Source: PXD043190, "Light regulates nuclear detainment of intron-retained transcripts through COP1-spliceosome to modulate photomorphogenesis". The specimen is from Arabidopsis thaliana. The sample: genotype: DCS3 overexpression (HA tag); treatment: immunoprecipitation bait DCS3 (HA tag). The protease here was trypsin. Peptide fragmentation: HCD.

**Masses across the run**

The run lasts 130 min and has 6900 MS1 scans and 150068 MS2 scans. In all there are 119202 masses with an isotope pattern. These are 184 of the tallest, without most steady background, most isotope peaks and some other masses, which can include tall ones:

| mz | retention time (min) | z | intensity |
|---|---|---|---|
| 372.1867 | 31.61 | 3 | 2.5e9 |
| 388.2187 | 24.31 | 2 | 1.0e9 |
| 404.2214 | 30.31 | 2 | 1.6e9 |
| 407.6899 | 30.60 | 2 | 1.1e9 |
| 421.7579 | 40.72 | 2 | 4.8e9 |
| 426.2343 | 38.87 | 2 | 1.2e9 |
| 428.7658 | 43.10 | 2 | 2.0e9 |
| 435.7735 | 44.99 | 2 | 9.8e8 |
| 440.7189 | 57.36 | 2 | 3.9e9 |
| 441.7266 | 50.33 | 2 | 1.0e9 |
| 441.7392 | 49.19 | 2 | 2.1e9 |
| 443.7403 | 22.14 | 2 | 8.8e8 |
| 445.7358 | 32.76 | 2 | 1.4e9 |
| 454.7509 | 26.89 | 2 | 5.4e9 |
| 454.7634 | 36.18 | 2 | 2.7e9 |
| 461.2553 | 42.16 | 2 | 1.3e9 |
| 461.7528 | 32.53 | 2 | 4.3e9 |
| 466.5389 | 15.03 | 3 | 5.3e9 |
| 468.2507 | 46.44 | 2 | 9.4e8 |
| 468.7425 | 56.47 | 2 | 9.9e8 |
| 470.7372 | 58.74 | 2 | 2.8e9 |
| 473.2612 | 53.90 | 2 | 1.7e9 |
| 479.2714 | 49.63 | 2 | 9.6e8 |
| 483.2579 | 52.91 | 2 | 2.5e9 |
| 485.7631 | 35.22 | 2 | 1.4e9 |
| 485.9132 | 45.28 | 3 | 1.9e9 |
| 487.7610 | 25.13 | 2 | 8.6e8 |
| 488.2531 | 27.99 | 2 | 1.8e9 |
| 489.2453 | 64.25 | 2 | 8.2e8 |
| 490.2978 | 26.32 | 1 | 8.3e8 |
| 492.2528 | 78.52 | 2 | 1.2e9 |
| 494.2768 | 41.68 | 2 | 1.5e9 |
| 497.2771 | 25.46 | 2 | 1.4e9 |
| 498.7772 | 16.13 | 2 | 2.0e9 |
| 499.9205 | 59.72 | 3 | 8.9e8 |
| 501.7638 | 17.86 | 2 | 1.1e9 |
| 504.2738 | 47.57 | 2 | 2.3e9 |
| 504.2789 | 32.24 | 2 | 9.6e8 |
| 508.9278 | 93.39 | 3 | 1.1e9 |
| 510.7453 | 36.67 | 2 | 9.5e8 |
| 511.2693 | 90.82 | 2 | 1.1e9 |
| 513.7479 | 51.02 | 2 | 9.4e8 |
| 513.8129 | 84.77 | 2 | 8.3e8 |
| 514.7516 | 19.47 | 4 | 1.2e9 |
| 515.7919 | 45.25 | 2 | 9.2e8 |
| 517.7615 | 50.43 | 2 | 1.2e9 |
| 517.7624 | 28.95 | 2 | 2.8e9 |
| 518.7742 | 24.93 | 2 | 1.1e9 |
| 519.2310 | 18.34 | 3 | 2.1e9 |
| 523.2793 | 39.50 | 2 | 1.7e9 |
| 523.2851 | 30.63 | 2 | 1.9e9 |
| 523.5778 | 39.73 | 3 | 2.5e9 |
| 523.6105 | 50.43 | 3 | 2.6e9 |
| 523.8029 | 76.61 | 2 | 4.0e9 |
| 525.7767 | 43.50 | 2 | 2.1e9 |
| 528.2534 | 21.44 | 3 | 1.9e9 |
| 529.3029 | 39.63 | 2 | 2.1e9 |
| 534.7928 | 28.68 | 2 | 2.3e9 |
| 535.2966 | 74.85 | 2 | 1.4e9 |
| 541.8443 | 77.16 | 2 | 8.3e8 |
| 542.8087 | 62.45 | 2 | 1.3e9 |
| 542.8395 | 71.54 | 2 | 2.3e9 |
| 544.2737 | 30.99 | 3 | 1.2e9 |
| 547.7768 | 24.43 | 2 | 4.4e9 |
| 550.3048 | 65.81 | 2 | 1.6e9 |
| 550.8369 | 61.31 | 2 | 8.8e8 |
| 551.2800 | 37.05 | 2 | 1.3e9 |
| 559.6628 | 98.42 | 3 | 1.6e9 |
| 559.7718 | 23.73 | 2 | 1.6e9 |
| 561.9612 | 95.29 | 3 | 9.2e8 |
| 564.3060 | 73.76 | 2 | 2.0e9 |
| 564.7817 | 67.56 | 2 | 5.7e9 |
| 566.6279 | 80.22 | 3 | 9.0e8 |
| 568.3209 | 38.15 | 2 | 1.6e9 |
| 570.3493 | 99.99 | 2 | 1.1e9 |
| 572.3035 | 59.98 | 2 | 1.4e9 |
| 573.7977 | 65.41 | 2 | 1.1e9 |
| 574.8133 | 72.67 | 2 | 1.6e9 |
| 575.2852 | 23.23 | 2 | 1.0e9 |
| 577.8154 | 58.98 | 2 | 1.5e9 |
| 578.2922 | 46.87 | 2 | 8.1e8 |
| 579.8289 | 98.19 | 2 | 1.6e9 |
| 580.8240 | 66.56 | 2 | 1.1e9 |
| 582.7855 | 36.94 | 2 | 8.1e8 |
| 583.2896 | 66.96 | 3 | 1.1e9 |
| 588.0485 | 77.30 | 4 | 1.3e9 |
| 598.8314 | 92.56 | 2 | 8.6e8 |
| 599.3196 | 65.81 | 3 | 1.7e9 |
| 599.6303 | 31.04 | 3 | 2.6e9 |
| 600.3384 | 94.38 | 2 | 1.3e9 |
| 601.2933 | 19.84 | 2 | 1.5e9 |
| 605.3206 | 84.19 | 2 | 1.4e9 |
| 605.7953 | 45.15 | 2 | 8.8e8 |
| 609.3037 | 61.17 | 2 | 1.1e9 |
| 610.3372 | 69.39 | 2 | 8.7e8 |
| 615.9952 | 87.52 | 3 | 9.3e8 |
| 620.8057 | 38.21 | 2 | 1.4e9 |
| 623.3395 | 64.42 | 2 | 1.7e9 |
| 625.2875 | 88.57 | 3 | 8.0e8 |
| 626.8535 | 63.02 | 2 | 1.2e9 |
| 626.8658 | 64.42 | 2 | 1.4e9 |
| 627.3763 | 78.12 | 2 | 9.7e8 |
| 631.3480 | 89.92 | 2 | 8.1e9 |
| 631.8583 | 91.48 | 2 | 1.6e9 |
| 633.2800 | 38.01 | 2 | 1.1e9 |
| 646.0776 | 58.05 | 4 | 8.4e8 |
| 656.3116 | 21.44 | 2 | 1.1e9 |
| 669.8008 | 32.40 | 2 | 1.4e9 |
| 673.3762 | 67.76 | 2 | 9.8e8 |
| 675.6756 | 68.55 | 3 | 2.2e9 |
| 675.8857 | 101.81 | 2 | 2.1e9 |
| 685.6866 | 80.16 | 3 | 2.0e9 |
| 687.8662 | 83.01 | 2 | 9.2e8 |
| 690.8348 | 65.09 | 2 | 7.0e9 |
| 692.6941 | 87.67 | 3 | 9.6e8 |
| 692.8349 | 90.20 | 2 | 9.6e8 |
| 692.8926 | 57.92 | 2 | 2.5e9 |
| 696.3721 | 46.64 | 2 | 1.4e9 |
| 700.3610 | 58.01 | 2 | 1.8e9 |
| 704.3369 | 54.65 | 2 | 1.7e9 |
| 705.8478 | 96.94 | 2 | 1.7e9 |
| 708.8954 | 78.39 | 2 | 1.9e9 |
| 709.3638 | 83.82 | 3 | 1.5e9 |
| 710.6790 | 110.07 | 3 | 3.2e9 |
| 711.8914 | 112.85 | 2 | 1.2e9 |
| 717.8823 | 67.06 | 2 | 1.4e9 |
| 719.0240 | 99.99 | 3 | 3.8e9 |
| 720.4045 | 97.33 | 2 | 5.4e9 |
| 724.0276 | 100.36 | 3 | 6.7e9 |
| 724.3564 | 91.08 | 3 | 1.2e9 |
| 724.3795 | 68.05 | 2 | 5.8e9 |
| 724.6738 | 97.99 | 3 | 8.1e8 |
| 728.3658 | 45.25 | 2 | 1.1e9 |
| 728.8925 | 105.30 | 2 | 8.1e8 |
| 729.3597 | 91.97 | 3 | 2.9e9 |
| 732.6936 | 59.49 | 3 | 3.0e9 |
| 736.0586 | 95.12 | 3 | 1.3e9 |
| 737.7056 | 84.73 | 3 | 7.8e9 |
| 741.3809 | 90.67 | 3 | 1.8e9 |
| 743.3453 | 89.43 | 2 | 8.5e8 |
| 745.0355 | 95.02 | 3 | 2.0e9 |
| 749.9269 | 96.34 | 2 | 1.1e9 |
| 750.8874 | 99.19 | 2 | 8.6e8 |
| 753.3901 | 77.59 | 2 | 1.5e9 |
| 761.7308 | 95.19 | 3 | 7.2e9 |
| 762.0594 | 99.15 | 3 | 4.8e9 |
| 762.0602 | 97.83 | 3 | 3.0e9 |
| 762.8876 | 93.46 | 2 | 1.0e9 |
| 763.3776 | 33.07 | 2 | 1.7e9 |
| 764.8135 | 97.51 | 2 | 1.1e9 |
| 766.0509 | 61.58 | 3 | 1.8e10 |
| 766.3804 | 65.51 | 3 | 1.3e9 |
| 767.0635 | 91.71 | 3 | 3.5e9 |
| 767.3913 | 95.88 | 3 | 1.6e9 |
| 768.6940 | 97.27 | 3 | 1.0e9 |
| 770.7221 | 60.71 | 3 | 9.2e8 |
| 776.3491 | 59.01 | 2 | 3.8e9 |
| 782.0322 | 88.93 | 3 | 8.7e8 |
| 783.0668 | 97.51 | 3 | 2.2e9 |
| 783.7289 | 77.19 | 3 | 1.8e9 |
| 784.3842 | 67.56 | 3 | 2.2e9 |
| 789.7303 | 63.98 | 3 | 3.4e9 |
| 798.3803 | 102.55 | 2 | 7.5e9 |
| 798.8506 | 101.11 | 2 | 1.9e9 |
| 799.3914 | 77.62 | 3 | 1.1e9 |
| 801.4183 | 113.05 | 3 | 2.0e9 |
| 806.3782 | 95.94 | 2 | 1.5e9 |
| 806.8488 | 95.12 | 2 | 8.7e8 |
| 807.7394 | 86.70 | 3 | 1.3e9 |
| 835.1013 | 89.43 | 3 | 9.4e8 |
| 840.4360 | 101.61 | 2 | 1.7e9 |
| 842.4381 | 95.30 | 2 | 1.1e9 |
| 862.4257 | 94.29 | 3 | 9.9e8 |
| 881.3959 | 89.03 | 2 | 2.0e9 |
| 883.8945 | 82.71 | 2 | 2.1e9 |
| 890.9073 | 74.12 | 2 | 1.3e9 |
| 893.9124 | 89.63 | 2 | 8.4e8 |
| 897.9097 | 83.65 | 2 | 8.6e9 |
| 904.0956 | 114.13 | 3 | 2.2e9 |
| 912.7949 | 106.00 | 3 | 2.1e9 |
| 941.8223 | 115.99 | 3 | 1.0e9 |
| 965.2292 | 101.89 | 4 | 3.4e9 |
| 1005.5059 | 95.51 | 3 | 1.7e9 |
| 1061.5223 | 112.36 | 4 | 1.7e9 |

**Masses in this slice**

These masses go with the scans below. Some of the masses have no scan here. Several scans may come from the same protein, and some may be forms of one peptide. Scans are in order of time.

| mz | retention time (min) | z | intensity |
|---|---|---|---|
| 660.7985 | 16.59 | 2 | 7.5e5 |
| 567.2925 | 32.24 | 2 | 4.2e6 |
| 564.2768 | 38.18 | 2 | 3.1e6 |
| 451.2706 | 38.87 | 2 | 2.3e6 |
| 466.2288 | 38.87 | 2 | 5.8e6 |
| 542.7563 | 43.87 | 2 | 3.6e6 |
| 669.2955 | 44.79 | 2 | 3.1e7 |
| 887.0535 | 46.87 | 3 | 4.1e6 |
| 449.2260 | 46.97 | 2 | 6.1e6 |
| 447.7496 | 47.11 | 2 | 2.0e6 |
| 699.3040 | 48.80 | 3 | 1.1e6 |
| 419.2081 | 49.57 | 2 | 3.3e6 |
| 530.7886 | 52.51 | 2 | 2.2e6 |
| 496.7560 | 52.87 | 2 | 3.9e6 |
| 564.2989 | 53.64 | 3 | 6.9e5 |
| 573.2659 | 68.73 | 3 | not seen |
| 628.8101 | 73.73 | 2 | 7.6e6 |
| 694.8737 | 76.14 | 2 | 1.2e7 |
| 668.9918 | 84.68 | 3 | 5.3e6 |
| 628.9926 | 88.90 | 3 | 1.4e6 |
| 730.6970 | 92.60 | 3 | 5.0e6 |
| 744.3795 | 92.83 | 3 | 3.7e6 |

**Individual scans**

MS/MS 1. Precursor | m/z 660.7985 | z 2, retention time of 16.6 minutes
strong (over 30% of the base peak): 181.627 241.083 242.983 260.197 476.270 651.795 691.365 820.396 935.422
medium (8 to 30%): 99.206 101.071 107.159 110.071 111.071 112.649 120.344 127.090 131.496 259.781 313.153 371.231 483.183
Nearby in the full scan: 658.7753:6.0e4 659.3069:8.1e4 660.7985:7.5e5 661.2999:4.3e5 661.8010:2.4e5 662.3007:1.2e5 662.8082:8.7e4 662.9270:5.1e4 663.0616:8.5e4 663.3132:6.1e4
Ions assigned: precursor-H2O++ 651.795, y6 691.365, y7 820.396, y2 260.197, y4 476.270, y8 935.422, b2-NH3 241.083, y3-H2O 371.231, b4-H2O 483.183, a1 101.071
Putative IDs: {"QEQDESQSELK": "95%"}

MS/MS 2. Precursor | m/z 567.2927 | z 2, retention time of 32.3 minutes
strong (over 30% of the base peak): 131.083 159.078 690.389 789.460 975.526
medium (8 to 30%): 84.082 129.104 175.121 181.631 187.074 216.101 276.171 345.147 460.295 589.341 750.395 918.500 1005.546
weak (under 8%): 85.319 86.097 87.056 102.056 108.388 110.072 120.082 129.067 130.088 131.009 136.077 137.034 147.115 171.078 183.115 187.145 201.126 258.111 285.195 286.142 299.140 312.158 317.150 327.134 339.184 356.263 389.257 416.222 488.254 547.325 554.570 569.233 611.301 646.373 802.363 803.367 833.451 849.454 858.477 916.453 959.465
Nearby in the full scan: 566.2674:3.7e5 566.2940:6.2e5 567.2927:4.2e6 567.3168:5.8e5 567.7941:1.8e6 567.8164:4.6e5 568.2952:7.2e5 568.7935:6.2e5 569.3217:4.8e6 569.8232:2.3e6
Ions assigned: y6 690.389, y7 789.460, y9 975.526, a2 131.083, b2 159.078, int. GE 187.074, y5 589.341, b3 216.101, y4 460.295, b4 345.147, y8 918.500, y1 175.121, int. VT 201.126, y3 389.257, a4 317.150, int. GEV 286.142, Imm-L/I 86.097, int. AGE 258.111, Imm-E 102.056, b4-H2O 327.134, int. AG 129.067, int. VT-H2O 183.115
Putative IDs: {"SAGEVTEATLR": "99%"}

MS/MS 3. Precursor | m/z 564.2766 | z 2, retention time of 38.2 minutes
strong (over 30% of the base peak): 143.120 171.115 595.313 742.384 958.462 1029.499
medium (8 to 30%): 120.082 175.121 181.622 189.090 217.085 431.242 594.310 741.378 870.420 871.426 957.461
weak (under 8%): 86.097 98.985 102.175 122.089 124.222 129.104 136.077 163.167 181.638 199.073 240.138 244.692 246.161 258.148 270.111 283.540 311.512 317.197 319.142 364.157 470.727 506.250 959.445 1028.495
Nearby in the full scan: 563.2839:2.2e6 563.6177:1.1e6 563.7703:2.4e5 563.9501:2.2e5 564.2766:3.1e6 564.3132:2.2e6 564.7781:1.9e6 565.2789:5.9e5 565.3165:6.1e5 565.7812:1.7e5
Ions assigned: a2 143.120, b2 171.115, y6 741.378, y5 594.310, y8 957.461, y4 431.242, int. SE 217.085, y1 175.121, int. SE-CO 189.090, Imm-F 120.082, y7 870.420, y9 1028.495, y3 317.197, y2 246.161, int. SEF 364.157, int. SE-H2O 199.073, b3 258.148, b3-H2O 240.138, Imm-Y 136.077
Putative IDs: {"VASEFYNAAR": "99%"}

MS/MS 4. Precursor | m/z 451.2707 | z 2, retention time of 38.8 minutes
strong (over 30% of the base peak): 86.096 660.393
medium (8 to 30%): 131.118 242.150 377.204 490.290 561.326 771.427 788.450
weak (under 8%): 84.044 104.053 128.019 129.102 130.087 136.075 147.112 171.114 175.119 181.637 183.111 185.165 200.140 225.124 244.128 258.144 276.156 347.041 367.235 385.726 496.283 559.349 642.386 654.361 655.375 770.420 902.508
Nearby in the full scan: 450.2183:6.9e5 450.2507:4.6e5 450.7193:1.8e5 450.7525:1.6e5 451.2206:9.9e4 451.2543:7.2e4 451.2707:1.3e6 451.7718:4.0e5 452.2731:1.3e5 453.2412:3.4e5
Ions assigned: Imm-L/I 86.096, y6 660.393, y5 561.326, y3 377.204, b2 242.150, y7-NH3 771.427, y4 490.290, y7 788.450, y2 276.156, y7-H2O++ 385.726, b2-NH3 225.124, y1 147.112, y2-H2O 258.144, y1-H2O 129.102, y1-NH3 130.087, int. VA 171.114, y6-H2O 642.386, Imm-E-H2O 84.044
Putative IDs: {"IQVALTEK": "99%"}

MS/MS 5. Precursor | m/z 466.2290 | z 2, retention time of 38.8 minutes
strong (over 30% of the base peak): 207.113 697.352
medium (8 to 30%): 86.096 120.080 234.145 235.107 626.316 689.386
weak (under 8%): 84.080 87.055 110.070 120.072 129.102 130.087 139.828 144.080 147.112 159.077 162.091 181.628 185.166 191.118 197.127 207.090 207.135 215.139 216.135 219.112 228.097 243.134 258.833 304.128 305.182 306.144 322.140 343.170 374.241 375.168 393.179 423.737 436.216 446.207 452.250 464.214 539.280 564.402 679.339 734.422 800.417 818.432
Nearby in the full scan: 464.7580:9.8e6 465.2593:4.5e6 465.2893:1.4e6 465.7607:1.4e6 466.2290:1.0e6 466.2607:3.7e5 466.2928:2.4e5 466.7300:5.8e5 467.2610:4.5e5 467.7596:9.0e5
Ions assigned: a2 207.113, y7 697.352, Imm-F 120.080, b2 235.107, y6 626.316, y2 234.145, y3 305.182, y5 539.280, y1 147.112, y1-H2O 129.102, Imm-K-NH3 84.080, b4 393.179, b3 306.144, y7-H2O 679.339, int. FA-CO 191.118, y4 452.250, int. SSF-H2O 304.128, int. SSF 322.140, y2-H2O 216.135, b4-H2O 375.168, int. AS 159.077, int. FA 219.112, y1-NH3 130.087
Putative IDs: {"SFASSFASK": "99%"}

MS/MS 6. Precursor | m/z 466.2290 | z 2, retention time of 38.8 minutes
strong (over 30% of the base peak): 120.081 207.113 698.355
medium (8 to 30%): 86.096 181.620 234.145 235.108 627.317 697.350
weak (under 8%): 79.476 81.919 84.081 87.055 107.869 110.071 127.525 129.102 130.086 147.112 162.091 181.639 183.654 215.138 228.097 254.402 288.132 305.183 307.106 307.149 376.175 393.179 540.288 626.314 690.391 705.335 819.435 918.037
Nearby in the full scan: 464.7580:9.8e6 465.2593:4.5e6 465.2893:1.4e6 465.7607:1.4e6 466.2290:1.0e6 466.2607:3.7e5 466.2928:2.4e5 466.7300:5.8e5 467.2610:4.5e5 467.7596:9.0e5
The same precursor as scan 5 and at about the same time. The peaks in common include scan 5's b2, b4, y1, y2, y3, y6 and y7.
Ions assigned: a2 207.113, Imm-F 120.081, b2 235.108, y7 697.350, y2 234.145, y6 626.314, y3 305.183, y1-H2O 129.102, y1 147.112, Imm-K-NH3 84.081, b4 393.179, y1-NH3 130.086, b3-H2O 288.132
Putative IDs: {"SFASSFASK": "99%"}

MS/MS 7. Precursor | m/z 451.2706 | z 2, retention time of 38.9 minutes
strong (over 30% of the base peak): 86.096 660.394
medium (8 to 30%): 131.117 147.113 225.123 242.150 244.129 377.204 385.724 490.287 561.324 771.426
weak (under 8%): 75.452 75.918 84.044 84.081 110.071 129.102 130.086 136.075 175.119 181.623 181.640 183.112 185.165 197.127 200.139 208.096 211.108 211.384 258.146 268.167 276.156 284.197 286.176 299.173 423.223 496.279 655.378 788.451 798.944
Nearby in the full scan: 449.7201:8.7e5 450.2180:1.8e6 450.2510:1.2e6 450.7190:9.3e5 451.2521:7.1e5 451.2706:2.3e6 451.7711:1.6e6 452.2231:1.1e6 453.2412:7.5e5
The same precursor as scan 4 and at about the same time. The peaks in common include scan 4's b2, y1, y2, y3, y4, y5, y6 and y7.
Ions assigned: Imm-L/I 86.096, y6 660.394, y3 377.204, b2 242.150, y5 561.324, y7-NH3 771.426, b2-NH3 225.123, y7-H2O++ 385.724, y4 490.287, y1 147.113, y2-H2O 258.146, y7 788.451, y2 276.156, y1-H2O 129.102, Imm-K-NH3 84.081, int. VAL 284.197, int. ALT 286.176, y1-NH3 130.086, Imm-E-H2O 84.044, int. ALT-H2O 268.167, int. QVA 299.173
Putative IDs: {"IQVALTEK": "99%"}

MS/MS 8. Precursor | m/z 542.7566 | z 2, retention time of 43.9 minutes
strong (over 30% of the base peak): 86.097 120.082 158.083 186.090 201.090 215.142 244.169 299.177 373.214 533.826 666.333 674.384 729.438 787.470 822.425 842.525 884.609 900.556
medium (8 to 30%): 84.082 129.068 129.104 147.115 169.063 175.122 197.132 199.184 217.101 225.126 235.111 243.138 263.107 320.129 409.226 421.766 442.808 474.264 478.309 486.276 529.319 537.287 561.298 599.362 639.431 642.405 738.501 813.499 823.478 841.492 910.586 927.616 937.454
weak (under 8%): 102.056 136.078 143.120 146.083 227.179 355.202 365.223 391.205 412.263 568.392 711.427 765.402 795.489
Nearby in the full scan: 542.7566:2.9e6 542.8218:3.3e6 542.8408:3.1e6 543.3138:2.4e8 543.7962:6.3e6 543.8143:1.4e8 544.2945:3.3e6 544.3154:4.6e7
Ions assigned: Imm-F 120.082, y5 666.333, y7 822.425, y8 937.454, b3 320.129, y4 537.287, b2 263.107, a2 235.111, y1 175.122, y3 409.226, Imm-E 102.056, y6 765.402, Imm-Y 136.078
Putative IDs: {"FDGVEQYAR": "99%"}
Probable second peptide in the scan: GQIIISTPEK, 2+, precursor 543.31. Ions: y1 147.115, b2 186.090, b3 299.177, y3 373.214, b4 412.263, y4 474.264, y5 561.298, y6 674.384, y7 787.470, y8 900.556

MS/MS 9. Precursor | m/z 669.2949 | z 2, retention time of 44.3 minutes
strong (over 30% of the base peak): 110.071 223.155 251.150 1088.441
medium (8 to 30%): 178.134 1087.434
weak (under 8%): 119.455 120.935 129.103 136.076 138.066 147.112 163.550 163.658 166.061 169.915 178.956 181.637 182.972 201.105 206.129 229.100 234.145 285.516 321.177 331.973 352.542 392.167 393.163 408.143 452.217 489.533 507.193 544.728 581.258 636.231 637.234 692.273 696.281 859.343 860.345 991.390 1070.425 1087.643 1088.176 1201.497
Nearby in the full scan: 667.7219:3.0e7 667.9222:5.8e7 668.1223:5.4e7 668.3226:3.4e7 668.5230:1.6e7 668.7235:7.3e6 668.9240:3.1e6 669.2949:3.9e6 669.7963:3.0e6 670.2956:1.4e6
Ions assigned: a2 223.155, b2 251.150, Imm-H 110.071, y9 1087.434, int. PM 229.100, y4 452.217, y9-NH3 1070.425, y5 581.258, int. PMYD 507.193, y3 321.177, y7 859.343, int. PMYDE 636.231, y1 147.112, int. PM-CO 201.105, y2 234.145, y6 696.281, y1-H2O 129.103, Imm-Y 136.076
Putative IDs: {"HLPMYDEMSSK": "99%"}

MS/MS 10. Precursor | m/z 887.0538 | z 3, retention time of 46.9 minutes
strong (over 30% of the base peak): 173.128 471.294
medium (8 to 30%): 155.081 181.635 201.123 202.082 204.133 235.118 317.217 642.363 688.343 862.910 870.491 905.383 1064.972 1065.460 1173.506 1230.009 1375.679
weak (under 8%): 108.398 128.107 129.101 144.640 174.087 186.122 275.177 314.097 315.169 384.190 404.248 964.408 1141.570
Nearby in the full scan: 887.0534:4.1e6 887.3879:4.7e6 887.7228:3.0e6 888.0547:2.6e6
Ions assigned: a2 173.128, y5 471.294, b2 201.123, y13 1375.679, y2 204.133, y13++ 688.343, y20++ 1064.972, y3 317.217, int. NS 202.082, y23++ 1230.009, y7 642.363, int. PH 235.118, int. PG 155.081, y16++ 862.910, int. NS-CO 174.087, y11 1141.570, b4-H2O 384.190, b3 315.169, y1-H2O 129.101
Putative IDs: {"SINSESDSDSDFPHENQQGNPGLGK": "90%"}

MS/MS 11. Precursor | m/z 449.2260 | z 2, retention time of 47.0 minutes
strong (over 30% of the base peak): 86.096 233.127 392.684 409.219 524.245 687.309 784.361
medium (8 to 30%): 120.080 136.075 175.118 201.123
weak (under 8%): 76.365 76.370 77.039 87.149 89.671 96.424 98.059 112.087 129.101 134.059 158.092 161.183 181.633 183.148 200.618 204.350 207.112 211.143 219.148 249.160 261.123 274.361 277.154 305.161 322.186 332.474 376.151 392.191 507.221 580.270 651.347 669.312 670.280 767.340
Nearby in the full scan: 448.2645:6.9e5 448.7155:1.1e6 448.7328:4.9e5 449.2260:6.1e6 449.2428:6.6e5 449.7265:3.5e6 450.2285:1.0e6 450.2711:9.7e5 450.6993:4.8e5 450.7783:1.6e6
Ions assigned: y5 687.309, y6++ 392.684, Imm-L/I 86.096, y4 524.245, y6 784.361, y3 409.219, int. PY-CO 233.127, y1 175.118, Imm-Y 136.075, Imm-F 120.080, a2 183.148, int. PY 261.123, int. PYD 376.151, y2-NH3 305.161, y1-NH3 158.092, b2 211.143, y5-NH3 670.280, y4-NH3 507.221, y3-NH3 392.191, y2 322.186, Imm-R-NH3 112.087, y6-NH3 767.340
Putative IDs: {"IPYDSFR": "99%"}

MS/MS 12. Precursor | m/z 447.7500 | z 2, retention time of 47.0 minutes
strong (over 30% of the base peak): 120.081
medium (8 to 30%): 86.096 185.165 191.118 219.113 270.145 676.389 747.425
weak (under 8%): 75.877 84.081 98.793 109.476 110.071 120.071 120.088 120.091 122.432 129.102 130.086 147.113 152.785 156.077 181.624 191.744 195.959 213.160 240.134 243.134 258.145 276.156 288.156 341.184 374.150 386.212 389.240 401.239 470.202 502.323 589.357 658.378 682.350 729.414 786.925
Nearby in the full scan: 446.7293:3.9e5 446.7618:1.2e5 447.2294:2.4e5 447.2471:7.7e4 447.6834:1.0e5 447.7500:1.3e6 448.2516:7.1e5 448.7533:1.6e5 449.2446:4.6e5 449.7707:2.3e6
Ions assigned: Imm-F 120.081, a2 191.118, y6 676.389, Imm-L/I 86.096, y7 747.425, b2 219.113, int. SSL-H2O 270.145, y2-H2O 258.145, y3 389.240, y2 276.156, int. SSL 288.156, y5 589.357, y1 147.113, y7-H2O 729.414, y1-H2O 129.102, int. SSLL 401.239, y4 502.323, y1-NH3 130.086, y6-H2O 658.378, int. LE 243.134, Imm-K-NH3 84.081
Putative IDs: {"FASSLLEK": "99%"}

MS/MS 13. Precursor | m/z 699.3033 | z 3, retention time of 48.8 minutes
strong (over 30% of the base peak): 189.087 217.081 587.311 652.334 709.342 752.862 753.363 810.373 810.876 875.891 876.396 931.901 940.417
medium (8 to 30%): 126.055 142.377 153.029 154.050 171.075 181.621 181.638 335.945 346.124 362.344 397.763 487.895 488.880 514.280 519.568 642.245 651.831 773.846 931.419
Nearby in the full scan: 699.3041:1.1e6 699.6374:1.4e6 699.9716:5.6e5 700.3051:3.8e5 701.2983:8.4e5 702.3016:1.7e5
Ions assigned: y15++ iso1 876.396, y13++ iso1 753.363, y13++ 752.862, y14++ iso1 810.876, y16++ 940.417, y14++ 810.373, b2 217.081, a2 189.087, y15++ 875.891, y10++ 587.311, y16-NH3++ 931.901, y12++ 709.342, b3 346.124, y11++ 651.831, y16-H2O++ 931.419
Putative IDs: {"SEEMDSDEFGGNRPEIQR": "90%"}

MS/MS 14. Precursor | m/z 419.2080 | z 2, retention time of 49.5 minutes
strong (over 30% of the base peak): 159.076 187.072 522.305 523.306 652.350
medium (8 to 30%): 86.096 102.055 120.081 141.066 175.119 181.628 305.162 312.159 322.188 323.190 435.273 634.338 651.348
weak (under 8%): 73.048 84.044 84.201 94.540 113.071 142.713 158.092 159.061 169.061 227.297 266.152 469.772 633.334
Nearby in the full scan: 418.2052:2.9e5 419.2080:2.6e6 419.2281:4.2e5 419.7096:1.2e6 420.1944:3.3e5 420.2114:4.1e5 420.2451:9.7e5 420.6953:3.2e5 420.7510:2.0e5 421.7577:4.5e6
Ions assigned: a2 159.076, y4 522.305, b2 187.072, y1 175.119, Imm-L/I 86.096, Imm-F 120.081, Imm-E 102.055, y2-NH3 305.162, y5 651.348, y2 322.188, y3 435.273, y5-H2O 633.334, Imm-E-H2O 84.044, b2-H2O 169.061, y1-NH3 158.092
Putative IDs: {"DAESLFR": "98%"}

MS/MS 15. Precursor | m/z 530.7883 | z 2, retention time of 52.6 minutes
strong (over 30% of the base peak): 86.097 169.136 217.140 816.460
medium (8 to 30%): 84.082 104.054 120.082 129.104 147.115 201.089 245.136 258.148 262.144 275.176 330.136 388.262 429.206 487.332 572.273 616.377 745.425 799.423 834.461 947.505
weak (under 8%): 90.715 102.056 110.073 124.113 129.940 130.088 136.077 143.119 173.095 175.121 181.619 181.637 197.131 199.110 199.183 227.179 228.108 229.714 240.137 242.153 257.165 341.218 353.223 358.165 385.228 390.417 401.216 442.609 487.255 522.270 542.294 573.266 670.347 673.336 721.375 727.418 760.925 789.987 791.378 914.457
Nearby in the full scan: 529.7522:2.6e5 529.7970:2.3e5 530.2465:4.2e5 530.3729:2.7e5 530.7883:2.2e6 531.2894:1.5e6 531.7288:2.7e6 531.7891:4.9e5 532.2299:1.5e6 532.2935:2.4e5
Ions assigned: y7 816.460, a2 217.140, Imm-L/I 86.097, b2 245.136, y8 947.505, int. AEEV 429.206, y6 745.425, y3 388.262, y1 147.115, y5 616.377, y2-NH3 258.148, y1-H2O 129.104, int. AEE 330.136, int. AE 201.089, y2 275.176, y4 487.332, Imm-M 104.054, Imm-K-NH3 84.082, y1-NH3 130.088, int. LQ 242.153, Imm-E 102.056, int. EEV 358.165, y2-H2O 257.165, y6-H2O 727.418, int. AE-CO 173.095, b6 673.336
Putative IDs: {"LMAEEVLQK": "99%"}

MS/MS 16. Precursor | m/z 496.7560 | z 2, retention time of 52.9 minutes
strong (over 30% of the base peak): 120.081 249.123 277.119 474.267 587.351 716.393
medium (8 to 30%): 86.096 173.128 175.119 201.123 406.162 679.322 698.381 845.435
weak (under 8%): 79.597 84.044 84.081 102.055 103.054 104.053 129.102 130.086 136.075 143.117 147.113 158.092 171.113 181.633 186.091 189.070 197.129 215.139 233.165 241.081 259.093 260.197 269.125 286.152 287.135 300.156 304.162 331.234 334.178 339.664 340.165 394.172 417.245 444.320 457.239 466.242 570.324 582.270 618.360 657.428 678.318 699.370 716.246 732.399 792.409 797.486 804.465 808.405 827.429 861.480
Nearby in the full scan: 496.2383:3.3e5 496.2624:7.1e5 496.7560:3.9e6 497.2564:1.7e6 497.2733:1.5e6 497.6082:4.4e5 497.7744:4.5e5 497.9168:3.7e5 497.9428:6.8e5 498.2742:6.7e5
Ions assigned: Imm-F 120.081, y6 716.393, a2 249.123, y4 474.267, b2 277.119, y5 587.351, y7 845.435, Imm-L/I 86.096, y1 175.119, b3 406.162, y6-H2O 698.381, Imm-E 102.055, y7-H2O 827.429, y2 304.162, y4-NH3 457.239, int. EE 259.093, y2-NH3 287.135, Imm-E-H2O 84.044, y6-NH3 699.370, y5-NH3 570.324, int. IG-CO 143.117, int. EIG 300.156, y3 417.245, int. IG 171.113, y1-NH3 158.092, int. EE-H2O 241.081, y2-H2O 286.152
Putative IDs: {"FEEIGLER": "99%"}

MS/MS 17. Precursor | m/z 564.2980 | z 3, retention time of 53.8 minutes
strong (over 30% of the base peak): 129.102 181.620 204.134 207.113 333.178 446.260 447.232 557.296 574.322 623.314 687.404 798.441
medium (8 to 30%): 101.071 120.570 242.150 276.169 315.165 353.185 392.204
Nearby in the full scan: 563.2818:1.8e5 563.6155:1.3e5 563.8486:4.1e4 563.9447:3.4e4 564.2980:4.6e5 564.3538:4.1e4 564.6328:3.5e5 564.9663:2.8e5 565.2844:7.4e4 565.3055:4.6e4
Ions assigned: y1-H2O 129.102, y6 687.404, y2 204.134, y5 574.322, y5-NH3 557.296, y4 446.260, y7-NH3 798.441, y3 333.178, b10++ 623.314, y3-H2O 315.165, b2 276.169, int. QL 242.150, Imm-Q 101.071
Putative IDs: {"KFKPEDMQLQIEGK": "90%"}

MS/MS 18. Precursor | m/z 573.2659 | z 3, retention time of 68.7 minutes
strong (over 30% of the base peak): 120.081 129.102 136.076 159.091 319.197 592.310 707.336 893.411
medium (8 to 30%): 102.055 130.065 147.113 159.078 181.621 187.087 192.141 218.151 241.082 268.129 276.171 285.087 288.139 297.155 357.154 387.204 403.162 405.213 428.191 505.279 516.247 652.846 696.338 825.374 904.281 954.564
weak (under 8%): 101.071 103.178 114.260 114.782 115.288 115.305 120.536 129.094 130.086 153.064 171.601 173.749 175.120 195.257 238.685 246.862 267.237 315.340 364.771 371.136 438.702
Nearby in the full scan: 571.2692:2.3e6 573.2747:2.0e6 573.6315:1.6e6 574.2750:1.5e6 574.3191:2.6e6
Ions assigned: Imm-W 159.091, y6 707.336, y5 592.310, y1-H2O 129.102, y7 893.411, Imm-Y 136.076, y3 319.197, Imm-F 120.081, y2 218.151, y1 147.113, b2 276.171, y4 505.279, b6 825.374, Imm-E 102.055, b5 696.338, b3-H2O 387.204, b3 405.213, y7-NH3++ 438.702, y1-NH3 130.086, Imm-Q 101.071
Putative IDs: {"FKEYQEWDSWTAK": "99%"}

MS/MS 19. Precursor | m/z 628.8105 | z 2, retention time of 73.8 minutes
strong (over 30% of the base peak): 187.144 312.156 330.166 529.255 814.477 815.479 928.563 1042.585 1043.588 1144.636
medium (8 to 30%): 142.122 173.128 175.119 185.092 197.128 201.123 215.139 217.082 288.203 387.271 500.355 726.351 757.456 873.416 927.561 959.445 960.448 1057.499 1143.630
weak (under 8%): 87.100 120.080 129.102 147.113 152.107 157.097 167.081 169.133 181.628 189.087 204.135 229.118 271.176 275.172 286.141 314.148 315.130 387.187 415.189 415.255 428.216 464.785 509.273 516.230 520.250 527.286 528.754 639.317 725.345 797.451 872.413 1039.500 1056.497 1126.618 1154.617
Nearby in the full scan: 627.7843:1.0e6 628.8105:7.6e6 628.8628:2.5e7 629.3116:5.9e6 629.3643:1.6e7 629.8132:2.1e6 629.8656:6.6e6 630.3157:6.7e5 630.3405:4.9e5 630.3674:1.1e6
Ions assigned: a2 173.128, b2 201.123, y9 959.445, y8 872.413, y7 725.345, y10++ 528.754, Imm-F 120.080, y2 204.135, y5 509.273, y10 1056.497, y1-H2O 129.102, y3 275.172, y1 147.113
Putative IDs: {"SLPSFSESFAGK": "90%"}

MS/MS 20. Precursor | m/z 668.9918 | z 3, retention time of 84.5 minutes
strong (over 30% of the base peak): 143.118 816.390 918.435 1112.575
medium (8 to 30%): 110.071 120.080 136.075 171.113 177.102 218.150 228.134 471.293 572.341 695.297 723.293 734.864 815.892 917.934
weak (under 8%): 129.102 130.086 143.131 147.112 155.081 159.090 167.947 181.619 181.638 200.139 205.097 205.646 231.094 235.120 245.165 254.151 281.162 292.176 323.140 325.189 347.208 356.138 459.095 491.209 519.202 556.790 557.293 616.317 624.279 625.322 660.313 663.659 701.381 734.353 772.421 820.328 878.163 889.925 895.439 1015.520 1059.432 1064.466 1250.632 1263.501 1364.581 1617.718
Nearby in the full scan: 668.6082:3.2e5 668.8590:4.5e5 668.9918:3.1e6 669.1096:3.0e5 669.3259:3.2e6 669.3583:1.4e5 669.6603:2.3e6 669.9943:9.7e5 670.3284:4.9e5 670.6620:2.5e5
Ions assigned: a2 143.118, y17++ iso1 918.435, y11 1112.575, y17++ 917.934, y5 471.293, b2 171.113, Imm-F 120.080, b3 228.134, y15++ 815.892, y2 218.150, int. GF-CO 177.102, Imm-H 110.071, Imm-Y 136.075, y6 572.341, y10 1015.520, y1 147.112, y8 772.421, y14++ 734.353, int. SMH 356.138, y1-H2O 129.102, y12++ 625.322, int. PG 155.081, y7 701.381, int. PGV 254.151, y11++ iso1 557.293, y12-H2O++ 616.317, int. YSMH 519.202, y11++ 556.790, y1-NH3 130.086, int. PGVA 325.189, Imm-W 159.090, int. GF 205.097, int. HP 235.120, a3 200.139
Putative IDs: {"GIGFYSMHPGWAETPGVAK": "99%"}

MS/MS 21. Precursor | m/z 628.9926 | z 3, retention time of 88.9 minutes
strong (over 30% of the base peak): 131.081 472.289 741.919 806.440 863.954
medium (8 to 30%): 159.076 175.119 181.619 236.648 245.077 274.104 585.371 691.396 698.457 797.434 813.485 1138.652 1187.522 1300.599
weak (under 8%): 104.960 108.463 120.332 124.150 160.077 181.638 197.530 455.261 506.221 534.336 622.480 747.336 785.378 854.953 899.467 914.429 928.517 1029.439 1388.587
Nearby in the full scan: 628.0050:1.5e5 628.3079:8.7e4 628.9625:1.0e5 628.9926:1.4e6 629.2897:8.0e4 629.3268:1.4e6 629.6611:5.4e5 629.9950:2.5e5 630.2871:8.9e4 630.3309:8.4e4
Ions assigned: y15++ 863.954, y4 472.289, y13++ 741.919, a2 131.081, y14++ 806.440, b11 1187.522, y12++ 691.396, b2 159.076, y5 585.371, b3 274.104, b12 1300.599, y10 1138.652, y6 698.457, y7 813.485, int. DE 245.077, y1 175.119, y4++ 236.648, y14-H2O++ 797.434, y4-NH3 455.261, y15-H2O++ 854.953, b7 747.336, y16++ 899.467, y8 928.517
Putative IDs: {"SADETSRPLDDIIPSLR": "99%"}

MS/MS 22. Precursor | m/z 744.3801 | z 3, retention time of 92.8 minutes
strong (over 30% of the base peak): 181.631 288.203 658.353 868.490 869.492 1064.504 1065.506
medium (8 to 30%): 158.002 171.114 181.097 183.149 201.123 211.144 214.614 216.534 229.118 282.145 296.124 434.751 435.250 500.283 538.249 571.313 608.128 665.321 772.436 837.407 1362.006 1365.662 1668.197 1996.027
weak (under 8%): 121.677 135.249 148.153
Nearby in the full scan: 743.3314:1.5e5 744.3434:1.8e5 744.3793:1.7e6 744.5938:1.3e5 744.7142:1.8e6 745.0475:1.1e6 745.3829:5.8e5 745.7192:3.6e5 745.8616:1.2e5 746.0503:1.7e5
Ions assigned: y8 iso1 869.492, y8 868.490, y2 288.203, y6 658.353, b10 1064.504, b2 229.118, int. PL-CO 183.149, y4 500.283, a2 201.123, y8++ 434.751, int. PL 211.144
Putative IDs: {"DLLAGHDLNDPTTPLSAPDLR": "90%"}

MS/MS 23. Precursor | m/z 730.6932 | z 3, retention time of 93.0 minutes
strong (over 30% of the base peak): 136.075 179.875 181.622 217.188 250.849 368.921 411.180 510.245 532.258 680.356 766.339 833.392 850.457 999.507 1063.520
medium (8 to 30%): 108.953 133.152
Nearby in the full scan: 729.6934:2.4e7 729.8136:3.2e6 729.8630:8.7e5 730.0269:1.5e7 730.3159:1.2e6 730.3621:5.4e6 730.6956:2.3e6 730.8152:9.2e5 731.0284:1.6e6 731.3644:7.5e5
Ions assigned: y9-CH4SO 999.507, y9++ 532.258, Imm-Y 136.075, y9 1063.520, b8 850.457, y6 766.339, b3 411.180, b6 680.356, b4 510.245
Putative IDs: {"SWHVLGLGYNPSISM(ox)DEIR": "90%"}

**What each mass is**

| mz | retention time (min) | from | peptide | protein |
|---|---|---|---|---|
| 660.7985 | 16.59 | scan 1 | QEQDESQSELK | COG1 |
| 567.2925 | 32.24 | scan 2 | SAGEVTEATLR | ZW10 |
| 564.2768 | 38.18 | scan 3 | VASEFYNAAR | ZW10 |
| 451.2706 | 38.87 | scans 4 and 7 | IQVALTEK | NAD(P)-binding Rossmann-fold superfamily protein (Q9SZ91) |
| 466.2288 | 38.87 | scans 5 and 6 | SFASSFASK | NAD(P)-binding Rossmann-fold superfamily protein (Q9SZ91) |
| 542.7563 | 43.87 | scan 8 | FDGVEQYAR | NAD(P)-binding Rossmann-fold superfamily protein (Q9SZ91) |
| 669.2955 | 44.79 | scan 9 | HLPMYDEMSSK | ADK2 |
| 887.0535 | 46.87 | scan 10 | SINSESDSDSDFPHENQQGNPGLGK | MEX1 |
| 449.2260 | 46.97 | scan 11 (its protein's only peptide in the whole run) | IPYDSFR | IPT9 (rests on one peptide) |
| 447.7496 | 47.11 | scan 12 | FASSLLEK | COG1 |
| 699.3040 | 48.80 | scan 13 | SEEMDSDEFGGNRPEIQR | Uncharacterized protein T21H19_130 (Q9LF07) |
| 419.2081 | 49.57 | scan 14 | DAESLFR | COG1 |
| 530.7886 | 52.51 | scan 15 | LMAEEVLQK | ZW10 |
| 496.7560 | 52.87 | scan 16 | FEEIGLER | SUS1 |
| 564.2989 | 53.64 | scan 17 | KFKPEDMQLQIEGK | NAD(P)-binding Rossmann-fold superfamily protein (Q9SZ91) |
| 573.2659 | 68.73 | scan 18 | FKEYQEWDSWTAK | MEX1 |
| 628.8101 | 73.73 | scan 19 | SLPSFSESFAGK | NAD(P)-binding Rossmann-fold superfamily protein (Q9SZ91) |
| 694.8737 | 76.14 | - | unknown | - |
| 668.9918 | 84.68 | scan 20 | GIGFYSMHPGWAETPGVAK | NAD(P)-binding Rossmann-fold superfamily protein (Q9SZ91) |
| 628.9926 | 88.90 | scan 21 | SADETSRPLDDIIPSLR | ZW10 |
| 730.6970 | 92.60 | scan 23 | SWHVLGLGYNPSISM(ox)DEIR | GAUT8 |
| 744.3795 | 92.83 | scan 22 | DLLAGHDLNDPTTPLSAPDLR | ZW10 |

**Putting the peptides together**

- Scans 1, 12 and 14: 3 peptides of Conserved oligomeric Golgi complex subunit 1 (COG1, Q9FFF3). These scans cover residues 27-33, 753-763 and 801-808 of its 1068 residues.
- Scans 2, 3, 15, 21 and 22: 5 peptides of Centromere/kinetochore protein zw10 homolog (ZW10, O48626). These scans cover residues 15-35, 272-282, 468-477, 546-554 and 665-681 of its 742 residues.
- Scans 4, 5, 6, 7, 8, 17, 19 and 20: 6 peptides of NAD(P)-binding Rossmann-fold superfamily protein (At4g09750, Q9SZ91). These scans cover residues 31-44, 111-119, 199-207, 211-218 and 227-257 of its 322 residues.
- Scans 10 and 18: 2 peptides of Maltose excess protein 1, chloroplastic (MEX1, Q9LF50). These scans cover residues 71-108 of its 415 residues.